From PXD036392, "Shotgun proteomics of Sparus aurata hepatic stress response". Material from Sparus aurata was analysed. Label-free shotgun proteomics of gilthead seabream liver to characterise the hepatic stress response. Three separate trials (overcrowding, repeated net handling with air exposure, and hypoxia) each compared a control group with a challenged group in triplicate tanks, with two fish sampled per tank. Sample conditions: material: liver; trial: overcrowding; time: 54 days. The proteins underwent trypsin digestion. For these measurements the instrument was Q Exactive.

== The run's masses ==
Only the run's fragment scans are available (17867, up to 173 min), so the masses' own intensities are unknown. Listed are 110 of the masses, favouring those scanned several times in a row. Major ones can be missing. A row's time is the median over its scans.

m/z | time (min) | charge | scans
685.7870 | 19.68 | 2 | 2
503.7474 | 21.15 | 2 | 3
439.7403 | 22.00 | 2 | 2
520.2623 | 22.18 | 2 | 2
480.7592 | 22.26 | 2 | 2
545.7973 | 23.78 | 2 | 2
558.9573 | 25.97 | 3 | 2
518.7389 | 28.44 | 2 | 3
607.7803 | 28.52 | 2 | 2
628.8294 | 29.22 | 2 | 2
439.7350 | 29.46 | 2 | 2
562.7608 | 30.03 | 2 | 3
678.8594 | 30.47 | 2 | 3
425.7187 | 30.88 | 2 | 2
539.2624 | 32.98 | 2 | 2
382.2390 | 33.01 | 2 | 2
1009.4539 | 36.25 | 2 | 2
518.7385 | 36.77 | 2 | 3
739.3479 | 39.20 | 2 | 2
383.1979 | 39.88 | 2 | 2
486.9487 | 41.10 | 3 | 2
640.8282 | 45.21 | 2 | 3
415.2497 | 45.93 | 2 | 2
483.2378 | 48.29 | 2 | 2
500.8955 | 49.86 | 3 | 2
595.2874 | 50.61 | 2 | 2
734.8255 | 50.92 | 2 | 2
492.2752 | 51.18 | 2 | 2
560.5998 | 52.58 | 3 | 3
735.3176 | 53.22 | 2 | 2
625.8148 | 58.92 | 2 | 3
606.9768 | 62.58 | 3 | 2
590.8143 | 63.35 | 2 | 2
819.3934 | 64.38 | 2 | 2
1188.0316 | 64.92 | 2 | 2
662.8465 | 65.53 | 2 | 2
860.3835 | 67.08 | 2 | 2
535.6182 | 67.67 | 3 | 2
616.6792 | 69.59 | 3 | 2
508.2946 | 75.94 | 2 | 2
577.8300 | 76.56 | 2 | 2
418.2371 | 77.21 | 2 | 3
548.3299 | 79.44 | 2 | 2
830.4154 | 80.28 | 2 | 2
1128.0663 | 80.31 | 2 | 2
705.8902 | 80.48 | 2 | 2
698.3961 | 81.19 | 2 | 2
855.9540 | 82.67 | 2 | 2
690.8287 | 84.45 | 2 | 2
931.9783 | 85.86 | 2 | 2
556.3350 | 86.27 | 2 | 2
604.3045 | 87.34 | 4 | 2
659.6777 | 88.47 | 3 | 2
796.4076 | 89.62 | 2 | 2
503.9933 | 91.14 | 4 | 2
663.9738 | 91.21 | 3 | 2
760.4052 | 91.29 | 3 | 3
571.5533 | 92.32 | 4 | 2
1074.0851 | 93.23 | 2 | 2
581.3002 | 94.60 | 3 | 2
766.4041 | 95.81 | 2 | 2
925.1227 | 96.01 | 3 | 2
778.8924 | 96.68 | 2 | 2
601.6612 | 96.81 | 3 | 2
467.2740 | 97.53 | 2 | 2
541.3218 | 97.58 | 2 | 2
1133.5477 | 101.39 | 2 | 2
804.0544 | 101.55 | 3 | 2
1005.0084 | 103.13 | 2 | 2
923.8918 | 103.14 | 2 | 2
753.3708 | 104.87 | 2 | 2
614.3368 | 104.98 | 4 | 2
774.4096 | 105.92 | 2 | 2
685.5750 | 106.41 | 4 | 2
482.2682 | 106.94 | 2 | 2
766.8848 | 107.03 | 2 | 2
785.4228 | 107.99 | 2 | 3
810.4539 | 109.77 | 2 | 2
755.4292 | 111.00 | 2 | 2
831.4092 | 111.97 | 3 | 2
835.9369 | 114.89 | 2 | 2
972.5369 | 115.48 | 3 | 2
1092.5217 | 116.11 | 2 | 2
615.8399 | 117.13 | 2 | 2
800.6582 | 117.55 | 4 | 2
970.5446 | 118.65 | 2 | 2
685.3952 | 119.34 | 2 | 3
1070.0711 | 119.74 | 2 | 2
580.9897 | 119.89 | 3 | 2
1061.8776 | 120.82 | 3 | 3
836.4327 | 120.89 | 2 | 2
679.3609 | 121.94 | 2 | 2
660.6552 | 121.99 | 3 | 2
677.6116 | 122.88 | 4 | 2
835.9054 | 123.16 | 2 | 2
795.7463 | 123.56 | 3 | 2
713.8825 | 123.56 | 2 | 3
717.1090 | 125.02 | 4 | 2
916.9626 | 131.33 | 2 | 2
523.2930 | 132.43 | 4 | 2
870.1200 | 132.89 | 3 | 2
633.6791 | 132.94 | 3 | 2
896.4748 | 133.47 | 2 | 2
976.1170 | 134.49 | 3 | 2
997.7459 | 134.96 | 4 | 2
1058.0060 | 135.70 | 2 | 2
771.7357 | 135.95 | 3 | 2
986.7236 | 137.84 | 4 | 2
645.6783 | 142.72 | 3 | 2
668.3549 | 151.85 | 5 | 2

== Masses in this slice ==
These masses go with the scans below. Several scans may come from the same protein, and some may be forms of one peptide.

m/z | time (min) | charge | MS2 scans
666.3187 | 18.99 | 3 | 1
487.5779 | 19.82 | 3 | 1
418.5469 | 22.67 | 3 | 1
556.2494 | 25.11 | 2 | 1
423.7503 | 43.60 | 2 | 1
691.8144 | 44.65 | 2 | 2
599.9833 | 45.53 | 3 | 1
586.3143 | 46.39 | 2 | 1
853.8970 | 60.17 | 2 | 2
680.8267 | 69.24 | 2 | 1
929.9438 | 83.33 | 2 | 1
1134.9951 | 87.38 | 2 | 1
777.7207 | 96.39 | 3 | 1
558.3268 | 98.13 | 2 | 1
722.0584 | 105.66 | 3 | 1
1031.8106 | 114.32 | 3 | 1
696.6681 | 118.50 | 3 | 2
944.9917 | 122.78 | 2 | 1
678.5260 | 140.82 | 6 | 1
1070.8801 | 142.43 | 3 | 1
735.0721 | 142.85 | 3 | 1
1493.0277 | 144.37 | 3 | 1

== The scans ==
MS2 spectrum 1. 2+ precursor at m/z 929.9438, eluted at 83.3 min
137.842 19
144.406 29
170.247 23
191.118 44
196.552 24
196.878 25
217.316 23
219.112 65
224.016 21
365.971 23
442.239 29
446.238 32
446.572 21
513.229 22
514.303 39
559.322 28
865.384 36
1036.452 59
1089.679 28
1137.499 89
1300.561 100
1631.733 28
Explained peaks:
865.38,y8
1036.45,y10
1137.50,y11
1300.56,y12
219.11,b2
446.24,b4
559.32,b5
191.12,a2
Top hit: AFINLYTGNSQEDSATK (prob. 0.90)
From: Endoplasmic reticulum oxidoreductase 1 beta (ERO1B, A0A671VA84)

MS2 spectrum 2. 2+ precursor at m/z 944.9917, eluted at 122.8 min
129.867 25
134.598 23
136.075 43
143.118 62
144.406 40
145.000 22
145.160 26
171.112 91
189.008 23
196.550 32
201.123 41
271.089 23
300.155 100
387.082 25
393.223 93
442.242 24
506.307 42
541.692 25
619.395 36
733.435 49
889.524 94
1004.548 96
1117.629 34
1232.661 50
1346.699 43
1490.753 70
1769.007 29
Explained peaks:
393.22,y3
506.31,y4
619.40,y5
733.44,y6
889.52,y8
1004.55,y9
1117.63,y10
1232.66,y11
1346.70,y12
1490.75,y14
171.11,b2
300.16,b3
143.12,a2
Top hit: AVEVGSNDIDGVNIIAFR (prob. 0.99)
From: NODAL modulator 1 (NOMO2, A0A671U6Y2)

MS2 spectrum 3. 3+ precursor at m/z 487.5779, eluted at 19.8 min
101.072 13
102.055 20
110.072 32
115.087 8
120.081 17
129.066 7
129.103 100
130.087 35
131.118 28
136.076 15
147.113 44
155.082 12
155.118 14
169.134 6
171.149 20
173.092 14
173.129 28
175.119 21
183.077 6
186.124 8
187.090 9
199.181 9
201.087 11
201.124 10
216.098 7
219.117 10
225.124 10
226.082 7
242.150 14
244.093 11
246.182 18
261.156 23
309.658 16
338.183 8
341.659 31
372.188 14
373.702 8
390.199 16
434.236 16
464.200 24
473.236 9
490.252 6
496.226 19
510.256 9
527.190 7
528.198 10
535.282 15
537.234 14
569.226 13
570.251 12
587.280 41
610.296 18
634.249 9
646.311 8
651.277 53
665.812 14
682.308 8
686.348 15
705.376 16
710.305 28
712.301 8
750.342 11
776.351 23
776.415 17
Explained peaks:
147.11,y1
246.18,y2
490.25,y4
705.38,y6
776.42,y7
510.26,y9^2
610.30,y11^2
242.15,b2
129.10,y1-H2O
130.09,y1-NH3
665.81,y12-NH3^2
225.12,b2-NH3
101.07,imm(Q)
102.06,imm(E)
Top hit: LQAENEASKDEVK (prob. 0.99)
From: Kinesin-like protein (KIF5B, A0A671WMP3)

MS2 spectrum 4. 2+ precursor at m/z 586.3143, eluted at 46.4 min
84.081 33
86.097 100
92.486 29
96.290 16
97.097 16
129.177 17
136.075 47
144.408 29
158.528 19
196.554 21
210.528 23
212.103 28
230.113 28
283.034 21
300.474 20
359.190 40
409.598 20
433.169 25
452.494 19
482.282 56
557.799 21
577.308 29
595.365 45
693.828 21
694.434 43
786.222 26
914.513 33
Explained peaks:
482.28,y4
595.37,y5
694.43,y6
914.51,y8
230.11,a2
577.31,parent-H2O^2
86.10,imm(L/I)
136.08,imm(Y)
Top hit: QEGYVLGLHR (prob. 0.90)
From: Fetuin B (LOC115591718, A0A671VS13)

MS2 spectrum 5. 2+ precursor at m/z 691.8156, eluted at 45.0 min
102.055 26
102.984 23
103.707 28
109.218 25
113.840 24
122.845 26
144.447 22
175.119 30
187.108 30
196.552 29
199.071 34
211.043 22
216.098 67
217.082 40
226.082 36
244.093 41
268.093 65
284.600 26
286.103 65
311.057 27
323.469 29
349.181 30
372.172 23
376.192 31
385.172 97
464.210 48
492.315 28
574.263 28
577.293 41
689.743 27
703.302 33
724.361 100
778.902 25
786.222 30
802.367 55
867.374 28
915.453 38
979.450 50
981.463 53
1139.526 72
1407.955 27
Explained peaks:
175.12,y1
349.18,y3
464.21,y4
577.29,y5
724.36,y6
981.46,y8
1139.53,y10
244.09,b2
226.08,b2-H2O
216.10,a2
102.06,imm(E)
Top hit: NEGTEQFIDSSR (prob. 0.99)
From: a variant or close relative of trypsin (LOC115566653, A0A671WLF8)

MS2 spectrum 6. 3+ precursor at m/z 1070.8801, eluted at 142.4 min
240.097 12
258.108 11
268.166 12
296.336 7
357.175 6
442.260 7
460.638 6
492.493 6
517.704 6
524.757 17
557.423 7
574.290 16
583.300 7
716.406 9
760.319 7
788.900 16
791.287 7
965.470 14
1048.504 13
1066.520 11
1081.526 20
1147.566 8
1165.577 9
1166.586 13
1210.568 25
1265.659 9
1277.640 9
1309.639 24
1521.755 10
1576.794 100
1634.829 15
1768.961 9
Explained peaks:
716.41,y6
1081.53,y9
1210.57,y10
1309.64,y11
1576.79,y14
788.90,y14^2
965.47,b10
1066.52,b11
1165.58,b12
583.30,b12^2
1521.76,b15
1634.83,b16
1048.50,b11-H2O
524.76,b11-H2O^2
1147.57,b12-H2O
574.29,b12-H2O^2
240.10,int(EQ-H2O)
258.11,int(EQ)
268.17,int(IPG)
357.18,int(VEQ)
1166.59,b12 iso1
Top hit: LGHSVDDGALTVVEQIPGLVEYSDQTQALR (prob. 0.90)
From: Phospholipase B-like (PLBD1, A0A671V976)

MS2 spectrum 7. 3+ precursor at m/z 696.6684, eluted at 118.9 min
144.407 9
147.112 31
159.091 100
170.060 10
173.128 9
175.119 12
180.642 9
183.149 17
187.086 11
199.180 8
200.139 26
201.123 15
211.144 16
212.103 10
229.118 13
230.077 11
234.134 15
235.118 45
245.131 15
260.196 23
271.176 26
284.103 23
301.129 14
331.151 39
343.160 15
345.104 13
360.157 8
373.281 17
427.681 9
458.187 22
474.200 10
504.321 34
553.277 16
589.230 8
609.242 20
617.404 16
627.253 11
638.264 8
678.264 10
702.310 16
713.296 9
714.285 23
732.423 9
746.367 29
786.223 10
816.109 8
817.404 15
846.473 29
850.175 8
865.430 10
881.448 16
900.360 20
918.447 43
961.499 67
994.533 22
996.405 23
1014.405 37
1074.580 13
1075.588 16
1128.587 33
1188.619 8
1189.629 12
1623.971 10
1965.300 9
Explained peaks:
147.11,y1
260.20,y2
373.28,y3
504.32,y4
617.40,y5
732.42,y6
846.47,y7
961.50,y8
1074.58,y9
1188.62,y10
235.12,b2
627.25,b5
714.29,b6
900.36,b7
1014.41,b8
331.15,b3-H2O
609.24,b5-H2O
201.12,int(ID-CO)
212.10,int(PN)
229.12,int(ID)
230.08,int(DN)
245.13,int(IM)
301.13,int(WN)
343.16,int(NID)
345.10,int(DND)
360.16,int(DIM)
458.19,int(IDND)
474.20,int(NDIM)
159.09,imm(W)
1075.59,y9 iso1
1189.63,y10 iso1
Top hit: HPNYN(deam)SWNIDNDIMLIK (prob. 0.80); else HPN(deam)YNSWNIDNDIMLIK (prob. 0.15)
The site of the modification is ambiguous.
From: trypsin (LOC115566653, A0A671WLF8)

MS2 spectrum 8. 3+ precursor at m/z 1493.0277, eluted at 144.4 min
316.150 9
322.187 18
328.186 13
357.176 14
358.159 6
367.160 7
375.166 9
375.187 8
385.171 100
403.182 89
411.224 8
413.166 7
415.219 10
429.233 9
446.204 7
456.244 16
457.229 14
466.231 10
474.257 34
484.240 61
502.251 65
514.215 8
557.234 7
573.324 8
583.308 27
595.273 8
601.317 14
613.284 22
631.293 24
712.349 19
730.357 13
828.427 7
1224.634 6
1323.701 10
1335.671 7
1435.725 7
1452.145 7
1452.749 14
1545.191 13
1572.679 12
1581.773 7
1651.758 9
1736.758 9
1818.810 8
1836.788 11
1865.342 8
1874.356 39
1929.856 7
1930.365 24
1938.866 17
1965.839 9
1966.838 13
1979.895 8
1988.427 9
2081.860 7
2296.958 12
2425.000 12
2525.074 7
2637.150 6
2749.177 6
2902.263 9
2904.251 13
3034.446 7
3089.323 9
Explained peaks:
322.19,y2
2637.15,y22
2902.26,y24
1651.76,y28^2
1874.36,y32^2
1938.87,y33^2
1988.43,y34^2
403.18,b4
502.25,b5
601.32,b6
730.36,b7
613.28,y10-H2O^2
1865.34,y32-H2O^2
1929.86,y33-H2O^2
1930.37,y33-NH3^2
1979.90,y34-NH3^2
385.17,b4-H2O
484.24,b5-H2O
583.31,b6-H2O
712.35,b7-H2O
375.19,a4
573.32,a6
316.15,int(DTV)
328.19,int(VVE)
357.18,int(LEN)
375.17,int(PYN)
415.22,int(DTVV)
429.23,int(TVVE)
446.20,int(PYNA)
Top hit: VSDTVVEPYNATLSVHQLLENTDETFCIDNEALYDICFR (prob. 0.60)
From: Tubulin beta chain (LOC115582611, A0A671XQT2), if the peptide is right

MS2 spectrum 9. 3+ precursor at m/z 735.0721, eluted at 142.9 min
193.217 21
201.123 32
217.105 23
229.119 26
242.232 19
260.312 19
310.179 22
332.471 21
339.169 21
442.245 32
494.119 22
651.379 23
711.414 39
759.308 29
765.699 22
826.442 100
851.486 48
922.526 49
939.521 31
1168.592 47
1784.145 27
Explained peaks:
310.18,y2
651.38,y5
851.49,y7
922.53,y8
711.41,b7
826.44,b8
939.52,b9
1168.59,b11
201.12,int(TV)
229.12,int(DI)
Top hit: SARPTVVDINDLASLVEIYK (prob. 0.90)
From: Acyl-coenzyme A oxidase (ACOX1, A0A671YI28)

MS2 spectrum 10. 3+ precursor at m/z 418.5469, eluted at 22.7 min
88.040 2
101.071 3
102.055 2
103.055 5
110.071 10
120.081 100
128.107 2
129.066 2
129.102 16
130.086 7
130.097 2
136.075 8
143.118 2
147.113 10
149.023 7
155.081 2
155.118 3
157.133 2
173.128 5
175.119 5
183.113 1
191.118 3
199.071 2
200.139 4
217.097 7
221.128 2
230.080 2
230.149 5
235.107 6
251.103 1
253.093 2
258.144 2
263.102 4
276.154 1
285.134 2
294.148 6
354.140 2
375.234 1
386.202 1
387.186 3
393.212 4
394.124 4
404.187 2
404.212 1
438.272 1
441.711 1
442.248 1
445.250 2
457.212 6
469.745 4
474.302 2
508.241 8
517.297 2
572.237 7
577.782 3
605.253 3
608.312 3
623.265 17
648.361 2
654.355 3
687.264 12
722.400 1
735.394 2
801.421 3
Explained peaks:
147.11,y1
276.15,y2
404.21,y3
517.30,y4
654.36,y5
801.42,y6
469.75,y7^2
577.78,y9^2
129.10,y1-H2O
130.09,y1-NH3
258.14,y2-H2O
386.20,y3-H2O
387.19,y3-NH3
183.11,b2-H2O
173.13,a2
253.09,int(DH)
285.13,int(HF)
354.14,int(TDH)
88.04,imm(D)
101.07,imm(Q)
102.06,imm(E)
110.07,imm(H)
120.08,imm(F)
Top hit: VTDHFHLQEK (prob. 0.99)
From: Myosin, light chain kinase 5 (mylk5, A0A671XSJ6)

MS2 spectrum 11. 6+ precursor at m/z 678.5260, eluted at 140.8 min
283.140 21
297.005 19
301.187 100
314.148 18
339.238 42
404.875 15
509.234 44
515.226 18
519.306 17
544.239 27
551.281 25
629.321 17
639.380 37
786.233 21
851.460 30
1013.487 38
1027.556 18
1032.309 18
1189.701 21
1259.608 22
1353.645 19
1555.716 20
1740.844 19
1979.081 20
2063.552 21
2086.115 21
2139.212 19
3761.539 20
Explained peaks:
301.19,y3
639.38,y6
851.46,y8
1189.70,y11
283.14,int(PAGG)
339.24,int(PLK)
509.23,int(PAGGPE)
544.24,int(PSFPD)
551.28,int(PDPQI)
Top hit: MLPAMDRPMTLPSFPDVPAGGPEVGVTLPLKPDPQIPGK (prob. 0.60)
From: Fetuin B (LOC115591718, A0A671VS13), if the peptide is right

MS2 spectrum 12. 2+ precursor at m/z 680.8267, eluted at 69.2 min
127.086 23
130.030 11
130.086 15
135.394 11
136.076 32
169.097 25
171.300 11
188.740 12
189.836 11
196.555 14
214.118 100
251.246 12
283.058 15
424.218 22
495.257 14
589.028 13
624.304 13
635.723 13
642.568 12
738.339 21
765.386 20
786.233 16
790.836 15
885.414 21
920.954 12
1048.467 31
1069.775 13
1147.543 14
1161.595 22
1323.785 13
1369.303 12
Explained peaks:
424.22,y4
495.26,y5
624.30,y6
738.34,y7
885.41,y8
1048.47,y9
1147.54,y10
214.12,b2
130.09,y1-NH3
136.08,imm(Y)
Top hit: VNVYFNEAYGGK (prob. 0.90)
From: Tubulin beta chain (LOC115582611, A0A671XQT2)

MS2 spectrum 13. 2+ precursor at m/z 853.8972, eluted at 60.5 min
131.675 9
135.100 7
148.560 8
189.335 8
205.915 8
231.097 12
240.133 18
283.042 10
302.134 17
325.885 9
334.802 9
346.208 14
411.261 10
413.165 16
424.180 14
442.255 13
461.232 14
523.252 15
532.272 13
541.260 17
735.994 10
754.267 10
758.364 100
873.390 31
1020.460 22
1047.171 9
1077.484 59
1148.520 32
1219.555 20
Explained peaks:
346.21,y3
461.23,y4
532.27,y5
758.36,y7
873.39,y8
1020.46,y9
1077.48,y10
1148.52,y11
1219.56,y12
240.13,b3-H2O
541.26,b6-H2O
231.10,int(TE)
302.13,int(TEA)
413.17,int(DPEA)
Top hit: GTVTEAAGFDPEADAQK (prob. 0.99)
From: Annexin (ANXA4, A0A671WMU2)

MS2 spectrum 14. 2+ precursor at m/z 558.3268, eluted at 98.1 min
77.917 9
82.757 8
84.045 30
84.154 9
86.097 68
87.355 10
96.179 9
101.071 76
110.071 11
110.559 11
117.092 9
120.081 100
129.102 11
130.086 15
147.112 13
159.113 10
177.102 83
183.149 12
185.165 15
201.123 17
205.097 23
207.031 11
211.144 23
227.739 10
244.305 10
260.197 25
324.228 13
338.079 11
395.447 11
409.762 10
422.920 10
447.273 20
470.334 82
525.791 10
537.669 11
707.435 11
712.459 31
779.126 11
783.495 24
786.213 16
Explained peaks:
147.11,y1
260.20,y2
470.33,y4
712.46,y6
783.50,y7
205.10,b2
129.10,y1-H2O
130.09,y1-NH3
447.27,y8-H2O^2
177.10,a2
183.15,int(PI-CO)
211.14,int(PI)
324.23,int(PIL)
84.05,imm(E-H2O)
86.10,imm(L/I)
101.07,imm(Q)
120.08,imm(F)
Top hit: GFQALEPILK (prob. 0.99)
From: Maleylacetoacetate isomerase (GSTZ1, A0A671U9Y0)

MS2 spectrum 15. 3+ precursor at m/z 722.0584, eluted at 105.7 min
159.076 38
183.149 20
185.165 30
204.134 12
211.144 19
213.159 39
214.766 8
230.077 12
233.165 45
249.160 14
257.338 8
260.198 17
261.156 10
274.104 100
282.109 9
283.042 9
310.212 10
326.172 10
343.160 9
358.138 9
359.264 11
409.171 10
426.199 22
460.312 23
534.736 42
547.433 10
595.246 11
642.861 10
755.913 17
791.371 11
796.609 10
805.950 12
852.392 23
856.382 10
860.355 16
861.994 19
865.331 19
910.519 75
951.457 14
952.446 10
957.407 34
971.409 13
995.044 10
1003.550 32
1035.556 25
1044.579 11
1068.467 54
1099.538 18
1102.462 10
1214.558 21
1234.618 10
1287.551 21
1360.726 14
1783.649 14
Explained peaks:
260.20,y2
359.26,y3
460.31,y4
755.91,y14^2
861.99,y16^2
910.52,y17^2
1003.55,y19^2
159.08,b2
274.10,b3
995.04,y19-NH3^2
310.21,int(PLV)
326.17,int(PLD)
Top hit: SADAPLVVRPDSGNPLDTVLK (prob. 0.90)
From: Nicotinamide phosphoribosyltransferase (NAMPT, A0A671Z1X5)

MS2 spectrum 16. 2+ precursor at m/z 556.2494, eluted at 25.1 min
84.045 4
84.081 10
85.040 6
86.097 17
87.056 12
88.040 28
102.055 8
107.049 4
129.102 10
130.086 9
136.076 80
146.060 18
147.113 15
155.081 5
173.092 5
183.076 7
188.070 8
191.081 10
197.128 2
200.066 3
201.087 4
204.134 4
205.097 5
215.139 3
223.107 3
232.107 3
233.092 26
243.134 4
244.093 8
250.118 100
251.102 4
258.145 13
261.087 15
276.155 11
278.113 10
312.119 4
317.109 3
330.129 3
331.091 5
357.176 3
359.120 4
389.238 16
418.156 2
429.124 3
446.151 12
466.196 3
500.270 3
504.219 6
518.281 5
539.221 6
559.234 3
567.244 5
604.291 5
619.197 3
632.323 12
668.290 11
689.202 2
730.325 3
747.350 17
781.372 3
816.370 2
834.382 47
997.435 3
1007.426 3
Explained peaks:
147.11,y1
276.16,y2
389.24,y3
518.28,y4
632.32,y5
747.35,y6
834.38,y7
278.11,b2
129.10,y1-H2O
130.09,y1-NH3
258.15,y2-H2O
500.27,y4-H2O
730.33,y6-NH3
816.37,y7-H2O
261.09,b2-NH3
87.06,a1
250.12,a2
215.14,int(EL-CO)
223.11,int(YS-CO)
233.09,int(YS-H2O)
243.13,int(EL)
244.09,int(NE)
251.10,int(YS)
317.11,int(SDN)
357.18,int(NEL)
359.12,int(DNE)
446.15,int(SDNE)
84.05,imm(E-H2O)
84.08,imm(K-NH3)
86.10,imm(L/I)
88.04,imm(D)
102.06,imm(E)
136.08,imm(Y)
Top hit: NYSDNELEK (prob. 0.99)
From: glutamate dehydrogenase [NAD(P)(+)] (GLUD2, A0A671YX47)

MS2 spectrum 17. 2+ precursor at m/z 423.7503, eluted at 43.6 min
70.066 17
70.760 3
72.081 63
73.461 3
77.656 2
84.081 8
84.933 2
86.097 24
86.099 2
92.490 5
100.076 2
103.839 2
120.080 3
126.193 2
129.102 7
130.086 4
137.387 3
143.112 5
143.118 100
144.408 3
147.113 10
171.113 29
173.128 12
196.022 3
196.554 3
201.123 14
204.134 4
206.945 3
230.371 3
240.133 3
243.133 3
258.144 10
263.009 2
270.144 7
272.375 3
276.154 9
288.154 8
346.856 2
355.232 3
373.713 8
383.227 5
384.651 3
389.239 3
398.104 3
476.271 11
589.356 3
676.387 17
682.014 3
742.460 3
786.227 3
Explained peaks:
147.11,y1
276.15,y2
389.24,y3
476.27,y4
589.36,y5
676.39,y6
171.11,b2
258.14,b3
129.10,y1-H2O
130.09,y1-NH3
240.13,b3-H2O
143.12,a2
173.13,int(SL-CO)
201.12,int(SL)
243.13,int(LE)
270.14,int(SLS-H2O)
288.15,int(SLS)
72.08,imm(V)
84.08,imm(K-NH3)
86.10,imm(L/I)
Top hit: AVSLSLEK (prob. 0.99)
From: Fetuin B (LOC115591718, A0A671VS13)

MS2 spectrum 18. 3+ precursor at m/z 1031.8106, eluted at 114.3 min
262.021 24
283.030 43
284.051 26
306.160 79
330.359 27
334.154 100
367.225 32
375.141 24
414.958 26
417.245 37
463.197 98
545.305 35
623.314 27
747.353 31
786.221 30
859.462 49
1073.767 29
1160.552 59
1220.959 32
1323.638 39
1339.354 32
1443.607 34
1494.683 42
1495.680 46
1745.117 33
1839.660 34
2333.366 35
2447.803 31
Explained peaks:
417.25,y3
545.31,y4
859.46,y7
1160.55,y10
1494.68,y13
334.15,b2
463.20,b3
306.16,a2
1495.68,y13 iso1
Top hit: FWEVISDEHGLNATGNYEGDSNLQLER (prob. 0.90)
From: Tubulin beta chain (LOC115582611, A0A671XQT2)

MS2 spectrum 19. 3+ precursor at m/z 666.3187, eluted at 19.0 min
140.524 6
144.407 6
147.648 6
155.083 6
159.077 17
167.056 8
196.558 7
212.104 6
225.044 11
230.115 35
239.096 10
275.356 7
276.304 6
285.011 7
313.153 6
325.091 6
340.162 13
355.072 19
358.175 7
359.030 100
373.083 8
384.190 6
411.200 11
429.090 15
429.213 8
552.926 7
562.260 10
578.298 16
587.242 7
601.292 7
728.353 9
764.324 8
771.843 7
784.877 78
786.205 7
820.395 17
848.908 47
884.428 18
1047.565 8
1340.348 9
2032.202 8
Explained peaks:
578.30,y12^2
728.35,y15^2
784.88,y16^2
820.40,y17^2
848.91,y18^2
884.43,y19^2
159.08,b2
230.12,b3
358.18,b5
429.21,b6
212.10,b3-H2O
340.16,b5-H2O
411.20,b6-H2O
313.15,int(AGAP(ox))
Top hit: TGAAGAP(ox)GQDGRP(ox)GP(ox)P(ox)GSVGAR (prob. 0.40)
From: Collagen, type I, alpha 1a (col1a1a, A0A671YMN4), if the peptide is right

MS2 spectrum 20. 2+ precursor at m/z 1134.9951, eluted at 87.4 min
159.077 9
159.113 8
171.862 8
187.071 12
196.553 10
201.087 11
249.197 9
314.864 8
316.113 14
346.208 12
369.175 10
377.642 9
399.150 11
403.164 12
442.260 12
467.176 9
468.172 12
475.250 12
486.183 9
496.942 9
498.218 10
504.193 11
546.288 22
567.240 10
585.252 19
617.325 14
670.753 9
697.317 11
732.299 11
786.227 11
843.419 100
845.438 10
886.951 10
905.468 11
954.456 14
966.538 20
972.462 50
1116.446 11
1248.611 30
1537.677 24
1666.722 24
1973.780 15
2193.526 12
Explained peaks:
346.21,y3
475.25,y4
546.29,y5
617.33,y6
843.42,y8
972.46,y9
1248.61,y11
1537.68,y13
1666.72,y14
187.07,b2
316.11,b3
504.19,b5
732.30,b7
954.46,y9-H2O
399.15,b4-H2O
486.18,b5-H2O
585.25,b6-H2O
1116.45,b10-H2O
159.08,a2
201.09,int(AE)
369.18,int(PEAA)
403.16,int(C(cam)EI)
498.22,int(PEAAE)
Top hit: DAETSVEC(cam)EIYEPEAAEAQK (prob. 0.99)
From: Fetuin B (LOC115591718, A0A671VS13)

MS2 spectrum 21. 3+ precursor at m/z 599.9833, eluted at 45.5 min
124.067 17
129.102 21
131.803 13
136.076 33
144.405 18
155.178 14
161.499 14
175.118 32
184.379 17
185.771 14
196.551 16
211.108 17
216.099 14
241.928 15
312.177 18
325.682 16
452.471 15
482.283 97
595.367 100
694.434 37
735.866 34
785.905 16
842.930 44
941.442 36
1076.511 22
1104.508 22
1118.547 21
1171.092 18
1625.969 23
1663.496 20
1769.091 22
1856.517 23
Relative to scan 4, this peptide measures about 626.31 Da heavier. Shared peaks include scan 4's y4, y5 and y6.
Explained peaks:
175.12,y1
312.18,y2
482.28,y4
595.37,y5
694.43,y6
785.91,y13^2
842.93,y14^2
941.44,b8
1104.51,b9
211.11,b2-NH3
1076.51,a9
136.08,imm(Y)
Top hit: INQDRQEGYVLGLHR (prob. 0.99)
From: Fetuin B (LOC115591718, A0A671VS13)

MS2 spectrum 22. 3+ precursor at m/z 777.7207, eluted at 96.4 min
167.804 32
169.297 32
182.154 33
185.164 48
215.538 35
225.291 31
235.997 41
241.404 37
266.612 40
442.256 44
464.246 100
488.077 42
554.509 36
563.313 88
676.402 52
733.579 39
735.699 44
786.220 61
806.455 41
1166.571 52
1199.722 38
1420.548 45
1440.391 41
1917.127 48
Explained peaks:
464.25,y4
563.31,y5
676.40,y6
1166.57,y10
185.16,a2
Top hit: LVGESGHVTGIDMTEELVTTSR (prob. 0.60)
From: Arsenite methyltransferase (zgc:153372, A0A671XKW9), if the peptide is right

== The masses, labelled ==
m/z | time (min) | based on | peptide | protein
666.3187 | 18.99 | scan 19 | TGAAGAP(ox)GQDGRP(ox)GP(ox)P(ox)GSVGAR (only a guess) | col1a1a, if the peptide is right
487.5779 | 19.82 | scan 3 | LQAENEASKDEVK | KIF5B
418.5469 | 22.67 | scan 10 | VTDHFHLQEK | mylk5
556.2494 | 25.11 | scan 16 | NYSDNELEK | GLUD2
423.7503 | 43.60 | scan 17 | AVSLSLEK | Fetuin B (A0A671VS13)
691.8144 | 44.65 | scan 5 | NEGTEQFIDSSR | a variant or close relative of trypsin (A0A671WLF8)
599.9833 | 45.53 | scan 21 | INQDRQEGYVLGLHR | Fetuin B (A0A671VS13)
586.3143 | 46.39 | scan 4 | QEGYVLGLHR | Fetuin B (A0A671VS13)
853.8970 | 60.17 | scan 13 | GTVTEAAGFDPEADAQK | ANXA4
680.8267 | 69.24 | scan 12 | VNVYFNEAYGGK | Tubulin beta chain (A0A671XQT2)
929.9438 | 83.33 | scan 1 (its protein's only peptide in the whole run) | AFINLYTGNSQEDSATK | ERO1B (rests on one peptide)
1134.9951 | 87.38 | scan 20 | DAETSVEC(cam)EIYEPEAAEAQK | Fetuin B (A0A671VS13)
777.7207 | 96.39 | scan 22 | LVGESGHVTGIDMTEELVTTSR (uncertain) | Arsenite methyltransferase (A0A671XKW9), if the peptide is right
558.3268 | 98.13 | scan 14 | GFQALEPILK | GSTZ1
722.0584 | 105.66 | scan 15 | SADAPLVVRPDSGNPLDTVLK | NAMPT
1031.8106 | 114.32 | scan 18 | FWEVISDEHGLNATGNYEGDSNLQLER | Tubulin beta chain (A0A671XQT2)
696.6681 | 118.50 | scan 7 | HPNYN(deam)SWNIDNDIMLIK (site uncertain) | trypsin (A0A671WLF8)
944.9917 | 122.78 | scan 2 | AVEVGSNDIDGVNIIAFR | NOMO2
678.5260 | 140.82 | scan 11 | MLPAMDRPMTLPSFPDVPAGGPEVGVTLPLKPDPQIPGK (uncertain) | Fetuin B (A0A671VS13), if the peptide is right
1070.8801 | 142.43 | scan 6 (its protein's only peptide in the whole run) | LGHSVDDGALTVVEQIPGLVEYSDQTQALR | PLBD1 (rests on one peptide)
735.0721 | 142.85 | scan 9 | SARPTVVDINDLASLVEIYK | ACOX1
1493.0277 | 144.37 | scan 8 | VSDTVVEPYNATLSVHQLLENTDETFCIDNEALYDICFR (uncertain) | Tubulin beta chain (A0A671XQT2), if the peptide is right

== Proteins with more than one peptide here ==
- Scans 4, 17, 20 and 21: 4 peptides of Fetuin B (LOC115591718, A0A671VS13). These scans cover residues 132-146, 249-256 and 332-351 of its 592 residues. Scan 11 may belong here too.
- Scans 5 and 7: 2 peptides of trypsin (LOC115566653, A0A671WLF8) or of its close relatives.
- Scans 12 and 18: 2 peptides of Tubulin beta chain (LOC115582611, A0A671XQT2). These scans cover residues 20-58 of its 473 residues. Scan 8 may belong here too.